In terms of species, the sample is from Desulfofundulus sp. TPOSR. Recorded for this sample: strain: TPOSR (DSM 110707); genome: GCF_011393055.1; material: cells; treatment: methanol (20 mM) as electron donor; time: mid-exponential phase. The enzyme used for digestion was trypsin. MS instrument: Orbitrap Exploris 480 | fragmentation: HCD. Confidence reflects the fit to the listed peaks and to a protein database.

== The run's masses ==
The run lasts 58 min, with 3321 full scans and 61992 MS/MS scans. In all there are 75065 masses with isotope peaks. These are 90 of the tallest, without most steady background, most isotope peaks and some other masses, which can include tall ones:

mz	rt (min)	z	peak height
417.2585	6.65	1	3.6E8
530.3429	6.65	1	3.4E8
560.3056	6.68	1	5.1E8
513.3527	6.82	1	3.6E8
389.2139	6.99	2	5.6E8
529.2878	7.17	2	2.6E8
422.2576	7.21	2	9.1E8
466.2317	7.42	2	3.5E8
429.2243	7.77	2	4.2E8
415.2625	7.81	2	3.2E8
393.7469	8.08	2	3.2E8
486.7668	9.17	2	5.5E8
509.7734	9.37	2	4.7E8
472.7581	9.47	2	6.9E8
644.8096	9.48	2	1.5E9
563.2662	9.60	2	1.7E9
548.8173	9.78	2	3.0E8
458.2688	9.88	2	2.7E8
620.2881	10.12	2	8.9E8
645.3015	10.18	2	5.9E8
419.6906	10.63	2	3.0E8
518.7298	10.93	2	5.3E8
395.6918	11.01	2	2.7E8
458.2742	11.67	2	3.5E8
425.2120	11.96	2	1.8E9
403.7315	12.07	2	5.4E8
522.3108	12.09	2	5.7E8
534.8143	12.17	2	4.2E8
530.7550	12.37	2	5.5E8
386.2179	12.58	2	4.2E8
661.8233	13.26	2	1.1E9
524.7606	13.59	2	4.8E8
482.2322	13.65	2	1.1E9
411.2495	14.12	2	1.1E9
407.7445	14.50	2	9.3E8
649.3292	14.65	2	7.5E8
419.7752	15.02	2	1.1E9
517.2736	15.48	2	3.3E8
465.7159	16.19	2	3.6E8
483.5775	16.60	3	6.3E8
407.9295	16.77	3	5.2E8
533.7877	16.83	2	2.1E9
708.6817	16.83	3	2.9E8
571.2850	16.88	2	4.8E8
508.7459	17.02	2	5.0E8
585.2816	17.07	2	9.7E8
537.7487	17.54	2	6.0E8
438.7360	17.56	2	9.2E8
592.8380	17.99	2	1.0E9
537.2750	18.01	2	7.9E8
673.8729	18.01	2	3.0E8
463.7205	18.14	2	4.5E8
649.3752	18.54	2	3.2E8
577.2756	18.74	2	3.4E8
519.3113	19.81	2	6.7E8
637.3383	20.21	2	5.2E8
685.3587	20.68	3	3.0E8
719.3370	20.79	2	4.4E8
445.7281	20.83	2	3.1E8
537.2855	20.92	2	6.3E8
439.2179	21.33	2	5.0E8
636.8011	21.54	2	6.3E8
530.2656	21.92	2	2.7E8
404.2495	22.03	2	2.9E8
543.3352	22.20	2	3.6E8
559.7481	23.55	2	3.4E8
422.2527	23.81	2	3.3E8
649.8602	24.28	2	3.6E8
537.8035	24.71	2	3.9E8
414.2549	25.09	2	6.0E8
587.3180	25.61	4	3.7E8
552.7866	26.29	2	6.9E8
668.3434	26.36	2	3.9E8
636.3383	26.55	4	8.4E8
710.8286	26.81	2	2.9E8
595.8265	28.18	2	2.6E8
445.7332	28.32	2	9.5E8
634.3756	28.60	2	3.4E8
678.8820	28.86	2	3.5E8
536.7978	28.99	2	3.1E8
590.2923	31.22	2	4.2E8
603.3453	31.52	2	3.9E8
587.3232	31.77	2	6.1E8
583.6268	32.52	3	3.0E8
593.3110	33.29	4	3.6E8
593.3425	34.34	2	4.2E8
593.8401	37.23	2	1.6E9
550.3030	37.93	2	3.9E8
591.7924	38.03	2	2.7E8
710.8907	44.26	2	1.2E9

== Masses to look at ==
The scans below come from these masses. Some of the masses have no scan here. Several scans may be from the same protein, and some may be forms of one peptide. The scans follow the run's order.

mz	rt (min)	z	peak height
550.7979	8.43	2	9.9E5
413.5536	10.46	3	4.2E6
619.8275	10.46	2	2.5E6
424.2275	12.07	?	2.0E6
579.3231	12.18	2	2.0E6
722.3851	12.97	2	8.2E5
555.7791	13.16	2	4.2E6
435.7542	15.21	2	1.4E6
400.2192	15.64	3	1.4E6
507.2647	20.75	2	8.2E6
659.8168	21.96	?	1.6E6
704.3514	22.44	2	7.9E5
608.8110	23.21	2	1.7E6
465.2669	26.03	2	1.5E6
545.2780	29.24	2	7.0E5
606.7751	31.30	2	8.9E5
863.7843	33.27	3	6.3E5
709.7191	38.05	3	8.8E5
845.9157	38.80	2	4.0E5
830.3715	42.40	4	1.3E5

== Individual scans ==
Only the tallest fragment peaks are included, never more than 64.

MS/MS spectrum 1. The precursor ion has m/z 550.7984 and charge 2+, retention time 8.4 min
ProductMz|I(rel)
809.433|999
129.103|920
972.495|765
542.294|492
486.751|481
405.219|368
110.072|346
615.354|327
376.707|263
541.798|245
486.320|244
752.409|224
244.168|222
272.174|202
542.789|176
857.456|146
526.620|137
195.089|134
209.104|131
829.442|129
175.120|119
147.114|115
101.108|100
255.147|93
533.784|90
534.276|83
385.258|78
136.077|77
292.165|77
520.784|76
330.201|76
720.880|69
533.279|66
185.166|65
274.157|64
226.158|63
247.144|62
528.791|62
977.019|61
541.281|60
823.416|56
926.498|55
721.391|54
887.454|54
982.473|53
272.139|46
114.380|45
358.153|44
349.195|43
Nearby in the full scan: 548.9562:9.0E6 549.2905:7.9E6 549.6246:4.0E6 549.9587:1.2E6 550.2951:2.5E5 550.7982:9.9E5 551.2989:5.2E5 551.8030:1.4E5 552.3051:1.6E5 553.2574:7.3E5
Sequences that fit: {"KYGHETIPR": "99%"}
Protein: Citramalate synthase (SAMN02745219_01096, A0A1M6E4K7, Desulfofundulus thermosubterraneus)
Ion assignments: 101.108 a1 | 110.072 imm(H) | 136.077 imm(Y) | 175.120 y1 | 195.089 int GH | 255.147 y2-NH3 | 272.174 y2 | 274.157 b2-H2O | 292.165 b2 | 358.153 int YGH | 376.707 y6^2 | 385.258 y3 | 405.219 y7^2 | 486.751 y8^2 | 541.798 precursor-H2O^2 | 615.354 y5 | 752.409 y6 | 809.433 y7 | 972.495 y8

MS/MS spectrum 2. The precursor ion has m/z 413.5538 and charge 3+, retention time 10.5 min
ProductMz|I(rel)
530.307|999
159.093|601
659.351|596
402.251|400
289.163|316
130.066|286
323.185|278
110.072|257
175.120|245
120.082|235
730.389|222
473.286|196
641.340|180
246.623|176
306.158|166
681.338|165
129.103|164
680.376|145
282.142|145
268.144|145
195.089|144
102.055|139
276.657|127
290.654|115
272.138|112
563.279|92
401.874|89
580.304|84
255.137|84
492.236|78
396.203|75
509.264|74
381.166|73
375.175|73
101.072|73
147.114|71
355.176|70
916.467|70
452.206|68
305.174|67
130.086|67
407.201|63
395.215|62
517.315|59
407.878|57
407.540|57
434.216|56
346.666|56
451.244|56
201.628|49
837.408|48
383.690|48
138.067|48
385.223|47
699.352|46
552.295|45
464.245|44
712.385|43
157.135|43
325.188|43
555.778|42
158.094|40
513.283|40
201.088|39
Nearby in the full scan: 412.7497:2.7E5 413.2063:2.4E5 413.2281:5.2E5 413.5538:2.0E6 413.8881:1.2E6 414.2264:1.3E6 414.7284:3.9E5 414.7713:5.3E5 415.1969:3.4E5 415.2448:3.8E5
Sequences that fit: {"KGHWAEGAINR": "99%"}
Protein: SLH domain-containing protein (GFC01_06525, A0A6N7IPE9, Desulfofundulus thermobenzoicus)
Ion assignments: 102.055 imm(E) | 110.072 imm(H) | 158.094 y1-NH3 | 159.093 imm(W) | 175.120 y1 | 195.089 int GH | 201.088 int AE | 201.628 y3^2 | 246.623 b4-NH3^2 | 255.137 b4^2 | 272.138 y2-NH3 | 282.142 b5-NH3^2 | 289.163 y2 | 290.654 b5^2 | 305.174 b3-H2O | 306.158 b3-NH3 | 323.185 b3 | 346.666 b6-NH3^2 | 355.176 b6^2 | 375.175 b7-NH3^2 | 381.166 int GHW | 383.690 b7^2 | 385.223 y3-NH3 | 402.251 y3 | 407.878 precursor-NH3^3 | 452.206 int GHWA | 473.286 y4 | 492.236 b4-NH3 | 509.264 b4 | 513.283 y5-NH3 | 530.307 y5 | 555.778 y10^2 | 563.279 b5-NH3 | 580.304 b5 | 641.340 y6-H2O | 659.351 y6 | 712.385 y7-H2O | 730.389 y7 | 837.408 b8 | 916.467 y8

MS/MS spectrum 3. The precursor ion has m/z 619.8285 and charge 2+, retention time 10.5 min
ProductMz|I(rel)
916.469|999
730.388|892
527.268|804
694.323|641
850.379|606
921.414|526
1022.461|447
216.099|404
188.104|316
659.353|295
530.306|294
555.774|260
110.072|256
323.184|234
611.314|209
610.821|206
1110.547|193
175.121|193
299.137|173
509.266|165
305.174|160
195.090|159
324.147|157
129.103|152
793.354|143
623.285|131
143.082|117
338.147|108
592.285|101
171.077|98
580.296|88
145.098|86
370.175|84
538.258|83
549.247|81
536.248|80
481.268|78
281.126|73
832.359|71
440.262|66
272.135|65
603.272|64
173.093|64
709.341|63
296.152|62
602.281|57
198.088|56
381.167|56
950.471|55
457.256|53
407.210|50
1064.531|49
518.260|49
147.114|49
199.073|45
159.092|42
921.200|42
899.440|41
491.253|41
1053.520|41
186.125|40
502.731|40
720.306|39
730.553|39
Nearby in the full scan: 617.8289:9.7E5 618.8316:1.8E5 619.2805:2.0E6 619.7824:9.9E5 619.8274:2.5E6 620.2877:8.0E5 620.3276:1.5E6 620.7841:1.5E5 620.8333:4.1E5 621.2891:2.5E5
The same neutral mass as scan 2, at another charge and at about the same time. Recurring here: scan 2's b4, b5, y1, y5, y6, y7, y8 and y10^2.
Sequences that fit: {"KGHWAEGAINR": "99%"}
Protein: SLH domain-containing protein (GFC01_06525, A0A6N7IPE9, Desulfofundulus thermobenzoicus)
Ion assignments: 110.072 imm(H) | 159.092 imm(W) | 175.121 y1 | 186.125 b2 | 195.090 int GH | 272.135 y2-NH3 | 296.152 int HW-CO | 305.174 b3-H2O | 323.184 b3 | 324.147 int HW | 381.167 int GHW | 481.268 a4 | 491.253 b4-H2O | 509.266 b4 | 518.260 y9-H2O^2 | 527.268 y9^2 | 530.306 y5 | 555.774 y10^2 | 580.296 b5 | 610.821 precursor-H2O^2 | 611.314 precursor-NH3^2 | 659.353 y6 | 709.341 b6 | 730.388 y7 | 899.440 y8-NH3 | 916.469 y8 | 950.471 b9 | 1053.520 y9 | 1064.531 b10 | 1110.547 y10

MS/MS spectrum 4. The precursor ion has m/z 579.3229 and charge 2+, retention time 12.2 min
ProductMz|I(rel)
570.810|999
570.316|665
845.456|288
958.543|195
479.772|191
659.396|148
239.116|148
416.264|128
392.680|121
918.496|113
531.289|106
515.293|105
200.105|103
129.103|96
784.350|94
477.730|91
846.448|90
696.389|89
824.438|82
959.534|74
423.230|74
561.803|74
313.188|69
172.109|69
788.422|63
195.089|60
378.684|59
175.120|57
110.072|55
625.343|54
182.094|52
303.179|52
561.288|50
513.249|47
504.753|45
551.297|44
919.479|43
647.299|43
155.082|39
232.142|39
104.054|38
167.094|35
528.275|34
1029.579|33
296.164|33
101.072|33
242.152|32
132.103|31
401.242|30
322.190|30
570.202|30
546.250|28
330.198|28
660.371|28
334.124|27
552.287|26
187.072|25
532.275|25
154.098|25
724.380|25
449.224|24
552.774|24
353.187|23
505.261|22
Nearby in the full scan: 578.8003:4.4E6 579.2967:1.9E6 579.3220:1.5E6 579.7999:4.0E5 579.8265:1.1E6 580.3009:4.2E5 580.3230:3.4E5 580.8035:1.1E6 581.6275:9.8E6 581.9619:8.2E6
Sequences that fit: {"QALGEKDLAGR": "99%"}
Protein: SLH domain-containing protein (GFC01_06525, A0A6N7IPE9, Desulfofundulus thermobenzoicus)
Ion assignments: 101.072 a1 | 172.109 a2 | 175.120 y1 | 182.094 b2-H2O | 187.072 int GE | 200.105 b2 | 232.142 y2 | 242.152 int ALG | 296.164 b3-NH3 | 303.179 y3 | 313.188 b3 | 330.198 y6^2 | 353.187 b4-NH3 | 416.264 y4 | 423.230 y8^2 | 479.772 y9^2 | 515.293 y10^2 | 531.289 y5 | 570.316 precursor-H2O^2 | 570.810 precursor-NH3^2 | 659.396 y6 | 788.422 y7 | 845.456 y8 | 958.543 y9 | 1029.579 y10

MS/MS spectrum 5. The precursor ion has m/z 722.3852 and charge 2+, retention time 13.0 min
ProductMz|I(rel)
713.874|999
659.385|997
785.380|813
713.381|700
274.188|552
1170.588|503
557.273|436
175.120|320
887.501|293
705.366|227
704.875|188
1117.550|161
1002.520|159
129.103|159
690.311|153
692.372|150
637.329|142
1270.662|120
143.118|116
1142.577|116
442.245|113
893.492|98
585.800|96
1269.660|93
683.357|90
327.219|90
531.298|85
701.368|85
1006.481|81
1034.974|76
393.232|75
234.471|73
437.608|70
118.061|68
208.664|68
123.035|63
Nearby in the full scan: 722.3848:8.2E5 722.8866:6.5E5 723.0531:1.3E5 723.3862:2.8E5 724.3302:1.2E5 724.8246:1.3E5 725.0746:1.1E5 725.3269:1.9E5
Sequences that fit: {"AVRDDLDKAGEVR": "99%"}
Protein: SLH domain-containing protein (GFC01_06525, A0A6N7IPE9, Desulfofundulus thermobenzoicus)
Ion assignments: 143.118 a2 | 175.120 y1 | 274.188 y2 | 327.219 b3 | 442.245 b4 | 531.298 y5 | 557.273 b5 | 585.800 b11^2 | 637.329 y11^2 | 659.385 y6 | 713.381 precursor-H2O^2 | 713.874 precursor-NH3^2 | 785.380 b7 | 887.501 y8 | 1002.520 y9 | 1117.550 y10 | 1170.588 b11 | 1269.660 b12 | 1270.662 b12 M+1

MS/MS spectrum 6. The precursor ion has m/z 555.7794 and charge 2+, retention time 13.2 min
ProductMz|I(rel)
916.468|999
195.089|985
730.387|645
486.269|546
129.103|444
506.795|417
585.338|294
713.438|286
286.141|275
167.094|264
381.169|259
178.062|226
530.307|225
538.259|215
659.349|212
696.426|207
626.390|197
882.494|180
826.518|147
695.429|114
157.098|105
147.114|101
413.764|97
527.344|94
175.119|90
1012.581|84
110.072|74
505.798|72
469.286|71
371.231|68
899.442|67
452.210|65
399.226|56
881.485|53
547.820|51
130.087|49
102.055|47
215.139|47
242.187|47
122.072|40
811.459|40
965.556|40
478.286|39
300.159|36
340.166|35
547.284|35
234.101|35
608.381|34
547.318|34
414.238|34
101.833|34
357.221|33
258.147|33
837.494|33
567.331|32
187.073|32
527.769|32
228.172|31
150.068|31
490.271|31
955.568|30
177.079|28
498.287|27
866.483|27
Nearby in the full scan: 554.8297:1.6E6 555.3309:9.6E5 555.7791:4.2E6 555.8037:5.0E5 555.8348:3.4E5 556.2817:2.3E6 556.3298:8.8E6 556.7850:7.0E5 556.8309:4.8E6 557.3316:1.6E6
Compared with scan 2, this peptide measures about 128.10 Da lighter. The peaks in common include that scan's y1, y5, y6, y7 and y8. Moved by the same mass: scan 2's b3 to 195.089 (b2 here), b4 to 381.169 (b3 here), b5 to 452.210 (b4 here).
Sequences that fit: {"GHWAEGAINR": "99%"}
Protein: SLH domain-containing protein (GFC01_06525, A0A6N7IPE9, Desulfofundulus thermobenzoicus)
Ion assignments: 102.055 imm(E) | 110.072 imm(H) | 167.094 a2 | 175.119 y1 | 177.079 b2-H2O | 187.073 int EG | 195.089 b2 | 381.169 b3 | 452.210 b4 | 530.307 y5 | 659.349 y6 | 730.387 y7 | 899.442 y8-NH3 | 916.468 y8
Likely interfering peptide: VGEIKVPGGQK, 2+, precursor 556.33. Ions: 147.114 y1 | 157.098 b2 | 286.141 b3 | 399.226 b4 | 486.269 y5 | 585.338 y6 | 626.390 b6 | 713.438 y7 | 826.518 y8 | 955.568 y9 | 1012.581 y10

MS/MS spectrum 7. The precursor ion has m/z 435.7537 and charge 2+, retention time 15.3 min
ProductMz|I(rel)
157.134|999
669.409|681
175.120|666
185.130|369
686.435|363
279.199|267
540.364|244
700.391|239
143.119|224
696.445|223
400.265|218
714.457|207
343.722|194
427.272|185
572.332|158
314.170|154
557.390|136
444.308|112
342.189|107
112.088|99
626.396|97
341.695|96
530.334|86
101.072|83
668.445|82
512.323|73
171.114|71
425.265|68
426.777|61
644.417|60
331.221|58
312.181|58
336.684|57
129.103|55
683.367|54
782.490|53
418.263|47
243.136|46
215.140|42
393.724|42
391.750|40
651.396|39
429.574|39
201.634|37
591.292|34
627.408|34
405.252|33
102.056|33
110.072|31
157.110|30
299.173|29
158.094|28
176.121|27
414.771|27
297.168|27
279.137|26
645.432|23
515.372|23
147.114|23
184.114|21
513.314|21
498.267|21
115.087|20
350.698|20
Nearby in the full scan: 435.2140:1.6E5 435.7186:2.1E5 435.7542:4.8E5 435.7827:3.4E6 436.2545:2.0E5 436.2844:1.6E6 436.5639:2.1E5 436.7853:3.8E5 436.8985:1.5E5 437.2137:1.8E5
Sequences that fit: {"AVQFLHR": "70%"}
Protein: SLH domain-containing protein (GFC01_06525, A0A6N7IPE9, Desulfofundulus thermobenzoicus), if the peptide is right
Ion assignments: 101.072 imm(Q) | 110.072 imm(H) | 112.088 imm(R-NH3) | 143.119 a2 | 157.110 y1-H2O | 158.094 y1-NH3 | 171.114 b2 | 175.120 y1 | 176.121 y1 M+1 | 299.173 b3 | 312.181 y2 | 342.189 y5-NH3^2 | 350.698 y5^2 | 425.265 y3 | 572.332 y4 | 683.367 y5-NH3 | 700.391 y5

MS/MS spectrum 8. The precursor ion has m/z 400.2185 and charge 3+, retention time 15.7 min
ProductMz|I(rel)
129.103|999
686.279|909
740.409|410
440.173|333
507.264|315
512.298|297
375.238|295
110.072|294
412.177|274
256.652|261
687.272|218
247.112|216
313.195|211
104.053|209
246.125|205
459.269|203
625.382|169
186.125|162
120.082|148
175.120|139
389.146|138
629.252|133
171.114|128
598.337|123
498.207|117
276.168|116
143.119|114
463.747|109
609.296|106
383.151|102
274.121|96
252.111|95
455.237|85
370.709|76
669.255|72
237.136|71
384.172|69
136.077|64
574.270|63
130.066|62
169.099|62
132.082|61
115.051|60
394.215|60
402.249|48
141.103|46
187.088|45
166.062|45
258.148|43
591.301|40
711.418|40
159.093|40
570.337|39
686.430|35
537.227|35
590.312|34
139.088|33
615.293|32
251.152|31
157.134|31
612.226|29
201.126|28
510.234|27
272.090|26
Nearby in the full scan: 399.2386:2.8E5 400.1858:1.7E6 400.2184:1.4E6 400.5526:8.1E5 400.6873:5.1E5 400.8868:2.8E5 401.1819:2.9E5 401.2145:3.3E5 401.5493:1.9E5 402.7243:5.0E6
Sequences that fit: {"GKSWDLHVTR": "99%"}
Protein: Citramalate synthase (SAMN02745219_01096, A0A1M6E4K7, Desulfofundulus thermosubterraneus)
Ion assignments: 110.072 imm(H) | 159.093 imm(W) | 169.099 b2-NH3 | 175.120 y1 | 186.125 b2 | 256.652 y4^2 | 276.168 y2 | 313.195 y5^2 | 370.709 y6^2 | 375.238 y3 | 389.146 int SWD | 394.215 precursor-H2O^3 | 455.237 y7-NH3^2 | 463.747 y7^2 | 507.264 y8^2 | 512.298 y4 | 574.270 b5 | 625.382 y5 | 740.409 y6

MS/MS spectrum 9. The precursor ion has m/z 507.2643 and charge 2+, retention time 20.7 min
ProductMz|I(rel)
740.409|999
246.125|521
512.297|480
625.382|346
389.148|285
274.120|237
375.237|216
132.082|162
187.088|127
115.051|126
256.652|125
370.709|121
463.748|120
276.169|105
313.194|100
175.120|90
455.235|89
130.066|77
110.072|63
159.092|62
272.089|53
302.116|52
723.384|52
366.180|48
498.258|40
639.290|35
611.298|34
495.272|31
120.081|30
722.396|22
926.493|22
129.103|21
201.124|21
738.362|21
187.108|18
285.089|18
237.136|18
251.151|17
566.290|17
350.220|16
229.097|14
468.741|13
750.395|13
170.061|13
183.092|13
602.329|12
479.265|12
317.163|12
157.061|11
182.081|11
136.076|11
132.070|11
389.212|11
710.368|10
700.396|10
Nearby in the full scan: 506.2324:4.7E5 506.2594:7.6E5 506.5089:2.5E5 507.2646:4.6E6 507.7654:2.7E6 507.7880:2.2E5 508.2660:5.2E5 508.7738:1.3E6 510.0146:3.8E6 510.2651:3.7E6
Compared with scan 8, the neutral mass is about 185.12 Da lighter. The peaks in common include that scan's y3, y4, y4^2, y5, y5^2, y6, y6^2 and y7^2. Shifted by that mass: that scan's b5 to 389.148 (b3 here).
Sequences that fit: {"SWDLHVTR": "99%"}
Protein: Citramalate synthase (SAMN02745219_01096, A0A1M6E4K7, Desulfofundulus thermosubterraneus)
Ion assignments: 110.072 imm(H) | 159.092 imm(W) | 175.120 y1 | 201.124 int VT | 237.136 int HV | 246.125 a2 | 251.151 int LH | 256.652 y4^2 | 274.120 b2 | 276.169 y2 | 302.116 int WD | 313.194 y5^2 | 350.220 int LHV | 366.180 int DLH | 370.709 y6^2 | 375.237 y3 | 389.148 b3 | 455.235 y7-NH3^2 | 463.748 y7^2 | 495.272 y4-NH3 | 498.258 precursor-H2O^2 | 512.297 y4 | 611.298 a5 | 625.382 y5 | 639.290 b5 | 710.368 a6 | 722.396 y6-H2O | 723.384 y6-NH3 | 738.362 b6 | 740.409 y6 | 926.493 y7

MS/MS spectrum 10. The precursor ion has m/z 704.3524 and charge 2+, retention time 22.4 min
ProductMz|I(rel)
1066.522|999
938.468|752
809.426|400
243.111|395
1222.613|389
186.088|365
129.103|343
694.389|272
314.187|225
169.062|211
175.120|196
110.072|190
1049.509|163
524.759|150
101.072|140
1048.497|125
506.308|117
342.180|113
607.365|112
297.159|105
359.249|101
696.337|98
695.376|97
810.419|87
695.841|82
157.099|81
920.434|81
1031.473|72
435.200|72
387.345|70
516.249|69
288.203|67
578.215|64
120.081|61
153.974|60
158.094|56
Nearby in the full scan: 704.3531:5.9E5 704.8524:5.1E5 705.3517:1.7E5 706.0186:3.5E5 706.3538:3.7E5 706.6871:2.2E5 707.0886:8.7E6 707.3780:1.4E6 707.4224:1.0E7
Sequences that fit: {"GQGVQEDSTFAIR": "99%"}
Protein: succinate dehydrogenase (SAMN02745219_00429, A0A1M6BKN0, Desulfofundulus thermosubterraneus)
Ion assignments: 101.072 imm(Q) | 120.081 imm(F) | 129.103 int GV-CO | 157.099 int GV | 158.094 a2 | 169.062 b2-NH3 | 175.120 y1 | 186.088 b2 | 243.111 b3 | 288.203 y2 | 314.187 a4 | 342.180 b4 | 359.249 y3 | 506.308 y4 | 524.759 y9-H2O^2 | 607.365 y5 | 694.389 y6 | 695.841 precursor-NH3^2 | 696.337 precursor-NH3^2 M+1 | 809.426 y7 | 938.468 y8 | 1048.497 y9-H2O | 1049.509 y9-NH3 | 1066.522 y9 | 1222.613 y11

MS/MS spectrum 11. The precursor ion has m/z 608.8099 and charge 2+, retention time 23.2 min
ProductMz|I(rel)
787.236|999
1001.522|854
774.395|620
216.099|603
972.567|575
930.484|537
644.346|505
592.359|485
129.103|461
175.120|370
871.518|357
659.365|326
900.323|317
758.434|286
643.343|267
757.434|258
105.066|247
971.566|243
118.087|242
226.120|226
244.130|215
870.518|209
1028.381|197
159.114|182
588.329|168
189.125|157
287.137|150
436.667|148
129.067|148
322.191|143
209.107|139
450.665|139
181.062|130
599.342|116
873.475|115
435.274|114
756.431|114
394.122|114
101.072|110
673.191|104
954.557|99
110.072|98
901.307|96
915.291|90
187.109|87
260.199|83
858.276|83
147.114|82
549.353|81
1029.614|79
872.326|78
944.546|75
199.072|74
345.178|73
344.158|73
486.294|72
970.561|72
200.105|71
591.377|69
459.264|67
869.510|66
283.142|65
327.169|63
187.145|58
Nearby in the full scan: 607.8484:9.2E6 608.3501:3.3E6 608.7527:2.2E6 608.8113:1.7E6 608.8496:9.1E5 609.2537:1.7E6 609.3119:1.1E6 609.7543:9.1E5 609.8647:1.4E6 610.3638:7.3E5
Sequences that fit: {"SQAGVDAGAWVR": "99%"}
Protein: SLH domain-containing protein (GFC01_06525, A0A6N7IPE9, Desulfofundulus thermobenzoicus)
Ion assignments: 101.072 imm(Q) | 175.120 y1 | 199.072 b2-NH3 | 200.105 int AGA | 216.099 b2 | 287.137 b3 | 344.158 b4 | 588.329 y5 | 659.365 y6 | 774.395 y7 | 930.484 y9 | 1001.522 y10

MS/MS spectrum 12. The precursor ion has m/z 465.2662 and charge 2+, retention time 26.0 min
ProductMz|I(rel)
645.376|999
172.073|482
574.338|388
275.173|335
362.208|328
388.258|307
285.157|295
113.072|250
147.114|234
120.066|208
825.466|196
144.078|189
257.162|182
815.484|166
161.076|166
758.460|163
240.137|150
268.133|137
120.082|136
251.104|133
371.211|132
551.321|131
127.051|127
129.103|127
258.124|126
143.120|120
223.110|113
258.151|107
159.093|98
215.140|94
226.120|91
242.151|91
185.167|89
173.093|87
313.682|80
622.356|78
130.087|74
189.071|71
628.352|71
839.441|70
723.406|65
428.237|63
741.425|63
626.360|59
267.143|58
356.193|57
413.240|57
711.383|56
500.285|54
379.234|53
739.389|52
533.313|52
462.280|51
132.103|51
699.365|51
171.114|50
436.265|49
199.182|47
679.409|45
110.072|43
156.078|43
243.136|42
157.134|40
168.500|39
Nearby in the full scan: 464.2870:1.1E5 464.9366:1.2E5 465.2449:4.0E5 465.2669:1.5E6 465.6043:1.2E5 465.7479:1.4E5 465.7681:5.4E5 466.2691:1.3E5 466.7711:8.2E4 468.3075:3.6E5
Sequences that fit: {"NGLAWIQK": "99%"}
Protein: SLH domain-containing protein (GFC01_06525, A0A6N7IPE9, Desulfofundulus thermobenzoicus)
Ion assignments: 129.103 y1-H2O | 130.087 y1-NH3 | 143.120 int GL-CO | 144.078 a2 | 147.114 y1 | 159.093 imm(W) | 171.114 int GL | 172.073 b2 | 242.151 int IQ | 257.162 a3 | 258.124 int AW | 267.143 b3-H2O | 268.133 b3-NH3 | 275.173 y2 | 285.157 b3 | 356.193 b4 | 371.211 int LAW | 388.258 y3 | 574.338 y4 | 628.352 y5-NH3 | 645.376 y5 | 758.460 y6 | 815.484 y7

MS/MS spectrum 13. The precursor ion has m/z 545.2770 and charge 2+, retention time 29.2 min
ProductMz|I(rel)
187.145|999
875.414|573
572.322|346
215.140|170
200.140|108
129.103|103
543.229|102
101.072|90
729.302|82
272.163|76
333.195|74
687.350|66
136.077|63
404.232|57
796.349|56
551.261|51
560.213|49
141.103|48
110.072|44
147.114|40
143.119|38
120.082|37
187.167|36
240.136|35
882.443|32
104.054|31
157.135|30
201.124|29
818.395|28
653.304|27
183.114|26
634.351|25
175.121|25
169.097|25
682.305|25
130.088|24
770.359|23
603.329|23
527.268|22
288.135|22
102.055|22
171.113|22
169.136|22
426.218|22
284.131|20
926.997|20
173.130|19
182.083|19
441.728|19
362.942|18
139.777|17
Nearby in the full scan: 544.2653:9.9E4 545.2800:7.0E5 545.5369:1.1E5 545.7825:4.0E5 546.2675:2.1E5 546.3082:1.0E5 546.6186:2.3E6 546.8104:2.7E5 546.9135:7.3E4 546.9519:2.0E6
Sequences that fit: {"TLGMDPAAWK": "99%"}
Protein: SLH domain-containing protein (GFC01_06525, A0A6N7IPE9, Desulfofundulus thermobenzoicus)
Ion assignments: 104.054 imm(M) | 129.103 y1-H2O | 130.088 y1-NH3 | 141.103 int PA-CO | 143.119 int LG-CO | 147.114 y1 | 169.097 int PA | 171.113 int LG | 187.145 a2 | 215.140 b2 | 240.136 int PAA | 272.163 b3 | 333.195 y2 | 404.232 y3 | 426.218 int PAAW | 572.322 y5 | 687.350 y6 | 818.395 y7 | 875.414 y8

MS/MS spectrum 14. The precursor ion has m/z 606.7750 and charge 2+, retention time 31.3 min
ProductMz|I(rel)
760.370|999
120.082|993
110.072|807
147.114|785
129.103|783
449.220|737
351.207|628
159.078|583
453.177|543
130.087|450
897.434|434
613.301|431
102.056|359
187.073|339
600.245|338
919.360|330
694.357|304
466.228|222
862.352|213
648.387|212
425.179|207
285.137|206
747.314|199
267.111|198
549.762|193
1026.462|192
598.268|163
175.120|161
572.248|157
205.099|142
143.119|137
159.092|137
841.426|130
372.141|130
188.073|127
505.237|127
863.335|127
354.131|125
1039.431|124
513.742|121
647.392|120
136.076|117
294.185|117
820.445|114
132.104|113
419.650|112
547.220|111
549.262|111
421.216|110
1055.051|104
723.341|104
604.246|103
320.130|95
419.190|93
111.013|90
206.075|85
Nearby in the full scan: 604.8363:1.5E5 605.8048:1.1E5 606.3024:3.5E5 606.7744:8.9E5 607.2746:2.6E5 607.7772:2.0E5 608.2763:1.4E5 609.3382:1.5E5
Sequences that fit: {"DAEHFFDGFK": "99%"}
Protein: Citramalate synthase (SAMN02745219_01096, A0A1M6E4K7, Desulfofundulus thermosubterraneus)
Ion assignments: 102.056 imm(E) | 110.072 imm(H) | 120.082 imm(F) | 129.103 y1-H2O | 130.087 y1-NH3 | 147.114 y1 | 159.078 a2 | 187.073 b2 | 205.099 int GF | 267.111 int EH | 285.137 int HF | 294.185 y2 | 351.207 y3 | 425.179 a4 | 449.220 y7^2 | 453.177 b4 | 466.228 y4 | 505.237 y8-NH3^2 | 513.742 y8^2 | 549.262 y9^2 | 572.248 a5 | 598.268 precursor-NH3^2 | 600.245 b5 | 613.301 y5 | 747.314 b6 | 760.370 y6 | 862.352 b7 | 897.434 y7 | 919.360 b8 | 1026.462 y8

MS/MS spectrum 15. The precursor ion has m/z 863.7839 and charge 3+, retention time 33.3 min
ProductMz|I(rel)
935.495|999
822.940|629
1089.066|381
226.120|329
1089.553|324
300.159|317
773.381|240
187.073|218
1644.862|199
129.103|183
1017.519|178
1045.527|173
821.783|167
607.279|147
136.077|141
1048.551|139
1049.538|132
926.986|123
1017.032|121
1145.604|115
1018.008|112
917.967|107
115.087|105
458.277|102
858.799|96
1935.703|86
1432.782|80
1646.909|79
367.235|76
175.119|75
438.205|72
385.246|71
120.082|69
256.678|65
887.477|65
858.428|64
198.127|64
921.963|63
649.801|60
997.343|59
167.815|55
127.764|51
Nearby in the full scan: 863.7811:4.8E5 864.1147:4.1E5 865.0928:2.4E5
Sequences that fit: {"EGLISGYPQPDGTLIFKGEEPVSR": "99%"}
Protein: SLH domain-containing protein (GFC01_06525, A0A6N7IPE9, Desulfofundulus thermobenzoicus)
Ion assignments: 120.082 imm(F) | 136.077 imm(Y) | 175.119 y1 | 187.073 b2 | 198.127 int PQ-CO | 226.120 int PQ | 300.159 b3 | 385.246 int GTLI | 438.205 int PQPD | 458.277 y4 | 773.381 y7 | 822.940 y15^2 | 926.986 y17-NH3^2 | 935.495 y17^2 | 1017.032 y18^2 | 1045.527 y19^2 | 1048.551 y9 | 1089.066 y20^2 | 1145.604 y21^2 | 1432.782 y13 | 1644.862 y15

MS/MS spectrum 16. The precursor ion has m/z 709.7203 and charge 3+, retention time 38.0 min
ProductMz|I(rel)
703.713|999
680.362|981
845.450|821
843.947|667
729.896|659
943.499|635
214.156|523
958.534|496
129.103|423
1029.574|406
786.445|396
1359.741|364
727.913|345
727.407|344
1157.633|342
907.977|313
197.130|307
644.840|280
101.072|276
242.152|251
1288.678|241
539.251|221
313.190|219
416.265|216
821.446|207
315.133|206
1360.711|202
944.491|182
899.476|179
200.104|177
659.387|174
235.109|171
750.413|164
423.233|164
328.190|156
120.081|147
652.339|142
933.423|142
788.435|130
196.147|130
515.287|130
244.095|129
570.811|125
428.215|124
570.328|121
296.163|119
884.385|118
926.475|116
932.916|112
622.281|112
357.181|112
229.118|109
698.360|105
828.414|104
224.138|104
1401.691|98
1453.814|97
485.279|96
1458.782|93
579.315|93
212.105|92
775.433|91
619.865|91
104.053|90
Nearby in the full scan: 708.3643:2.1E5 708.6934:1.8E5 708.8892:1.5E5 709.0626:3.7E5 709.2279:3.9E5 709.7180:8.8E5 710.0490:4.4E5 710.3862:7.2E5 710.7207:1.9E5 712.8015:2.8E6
Against scan 4, the neutral mass is about 969.51 Da heavier. Recurring here: that scan's y4, y6, y7, y8, y8^2, y9, y10 and y10^2.
Sequences that fit: {"QLAQDLVAMQALGEKDLAGR": "99%"}
Protein: SLH domain-containing protein (GFC01_06525, A0A6N7IPE9, Desulfofundulus thermobenzoicus)
Ion assignments: 101.072 a1 | 104.053 imm(M) | 200.104 int AQ | 214.156 a2 | 224.138 b2-H2O | 229.118 int DL | 242.152 b2 | 244.095 int QD | 296.163 b3-NH3 | 313.190 b3 | 315.133 int AQD | 328.190 int DLV | 357.181 int QDL | 416.265 y4 | 423.233 y8^2 | 428.215 int LAQD | 515.287 y10^2 | 539.251 b5-NH3 | 570.811 y11-NH3^2 | 579.315 y11^2 | 644.840 y12^2 | 652.339 b6-NH3 | 659.387 y6 | 680.362 y13^2 | 703.713 precursor-H2O^3 | 729.896 y14^2 | 750.413 b7-H2O | 786.445 y15^2 | 788.435 y7 | 821.446 b8-H2O | 828.414 y8-NH3 | 843.947 y16^2 | 845.450 y8 | 899.476 y17-NH3^2 | 907.977 y17^2 | 943.499 y18^2 | 958.534 y9 | 1029.574 y10 | 1157.633 y11 | 1288.678 y12 | 1458.782 y14

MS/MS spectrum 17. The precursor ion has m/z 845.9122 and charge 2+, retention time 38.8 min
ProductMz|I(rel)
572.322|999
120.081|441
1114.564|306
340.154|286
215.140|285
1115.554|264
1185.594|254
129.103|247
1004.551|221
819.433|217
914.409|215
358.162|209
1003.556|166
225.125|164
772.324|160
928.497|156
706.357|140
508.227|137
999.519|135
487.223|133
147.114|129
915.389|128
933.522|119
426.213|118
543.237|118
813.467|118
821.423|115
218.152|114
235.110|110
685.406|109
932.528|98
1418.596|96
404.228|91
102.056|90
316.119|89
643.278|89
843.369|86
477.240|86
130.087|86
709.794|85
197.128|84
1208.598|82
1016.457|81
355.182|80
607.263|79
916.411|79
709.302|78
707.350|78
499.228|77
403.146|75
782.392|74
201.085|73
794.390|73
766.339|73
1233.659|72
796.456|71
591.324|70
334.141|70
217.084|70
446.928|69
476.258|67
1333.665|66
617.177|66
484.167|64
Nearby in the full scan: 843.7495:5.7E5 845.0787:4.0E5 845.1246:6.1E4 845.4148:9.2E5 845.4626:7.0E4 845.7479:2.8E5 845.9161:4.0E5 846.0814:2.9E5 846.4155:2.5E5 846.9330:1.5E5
Sequences that fit: {"ELDFADADQIPAWAK picked at isotope +1": "90%"}
Protein: SLH domain-containing protein (GFC01_06525, A0A6N7IPE9, Desulfofundulus thermobenzoicus)
Ion assignments: 102.056 a1 | 120.081 imm(F) | 129.103 y1-H2O | 130.087 y1-NH3 | 147.114 y1 | 215.140 a2 | 218.152 y2 | 225.125 b2-H2O | 334.141 int DFA | 340.154 b3-H2O | 358.162 b3 | 404.228 y3 | 426.213 int PAWA | 487.223 b4-H2O | 572.322 y5 | 685.406 y6 | 813.467 y7 | 928.497 y8 | 999.519 y9 | 1114.564 y10 | 1185.594 y11

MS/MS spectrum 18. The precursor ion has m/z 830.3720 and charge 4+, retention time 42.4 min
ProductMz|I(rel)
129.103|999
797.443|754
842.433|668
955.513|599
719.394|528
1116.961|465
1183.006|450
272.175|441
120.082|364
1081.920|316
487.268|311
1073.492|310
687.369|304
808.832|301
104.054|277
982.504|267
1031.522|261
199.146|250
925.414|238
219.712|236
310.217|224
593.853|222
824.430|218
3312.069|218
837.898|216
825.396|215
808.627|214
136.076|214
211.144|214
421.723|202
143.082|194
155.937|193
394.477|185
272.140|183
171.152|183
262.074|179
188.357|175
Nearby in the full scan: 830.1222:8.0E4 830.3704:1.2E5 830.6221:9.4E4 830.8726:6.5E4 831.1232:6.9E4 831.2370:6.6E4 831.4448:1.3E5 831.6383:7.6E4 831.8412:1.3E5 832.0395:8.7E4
Sequences that fit: no confident match

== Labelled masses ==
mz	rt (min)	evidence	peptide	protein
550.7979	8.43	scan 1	KYGHETIPR	Citramalate synthase (A0A1M6E4K7)
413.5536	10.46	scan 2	KGHWAEGAINR	SLH domain-containing protein (A0A6N7IPE9)
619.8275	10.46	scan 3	KGHWAEGAINR	SLH domain-containing protein (A0A6N7IPE9)
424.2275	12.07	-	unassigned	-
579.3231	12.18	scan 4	QALGEKDLAGR	SLH domain-containing protein (A0A6N7IPE9)
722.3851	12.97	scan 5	AVRDDLDKAGEVR	SLH domain-containing protein (A0A6N7IPE9)
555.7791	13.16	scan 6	GHWAEGAINR	SLH domain-containing protein (A0A6N7IPE9)
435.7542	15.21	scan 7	AVQFLHR (uncertain)	SLH domain-containing protein (A0A6N7IPE9), if the peptide is right
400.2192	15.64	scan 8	GKSWDLHVTR	Citramalate synthase (A0A1M6E4K7)
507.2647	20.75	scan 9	SWDLHVTR	Citramalate synthase (A0A1M6E4K7)
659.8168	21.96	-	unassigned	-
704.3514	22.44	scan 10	GQGVQEDSTFAIR	succinate dehydrogenase (A0A1M6BKN0)
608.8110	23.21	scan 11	SQAGVDAGAWVR	SLH domain-containing protein (A0A6N7IPE9)
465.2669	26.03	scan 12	NGLAWIQK	SLH domain-containing protein (A0A6N7IPE9)
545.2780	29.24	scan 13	TLGMDPAAWK	SLH domain-containing protein (A0A6N7IPE9)
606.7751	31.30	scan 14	DAEHFFDGFK	Citramalate synthase (A0A1M6E4K7)
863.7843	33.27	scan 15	EGLISGYPQPDGTLIFKGEEPVSR	SLH domain-containing protein (A0A6N7IPE9)
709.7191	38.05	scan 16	QLAQDLVAMQALGEKDLAGR	SLH domain-containing protein (A0A6N7IPE9)
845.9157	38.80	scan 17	ELDFADADQIPAWAK picked at isotope +1	SLH domain-containing protein (A0A6N7IPE9)
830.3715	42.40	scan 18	unassigned	-

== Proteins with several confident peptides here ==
- Scans 1, 8, 9 and 14: 4 peptides of Citramalate synthase (SAMN02745219_01096, A0A1M6E4K7, Desulfofundulus thermosubterraneus). These scans cover residues 104-113, 143-152 and 254-262 of its 522 residues.
- Scans 2, 3, 4, 5, 6, 11, 12, 13, 15, 16 and 17: 10 peptides of SLH domain-containing protein (GFC01_06525, A0A6N7IPE9, Desulfofundulus thermobenzoicus). These scans cover residues 73-84, 96-108, 111-130, 236-243, 271-280, 356-366, 437-460 and 482-496 of its 538 residues. Scan 7 may belong here too.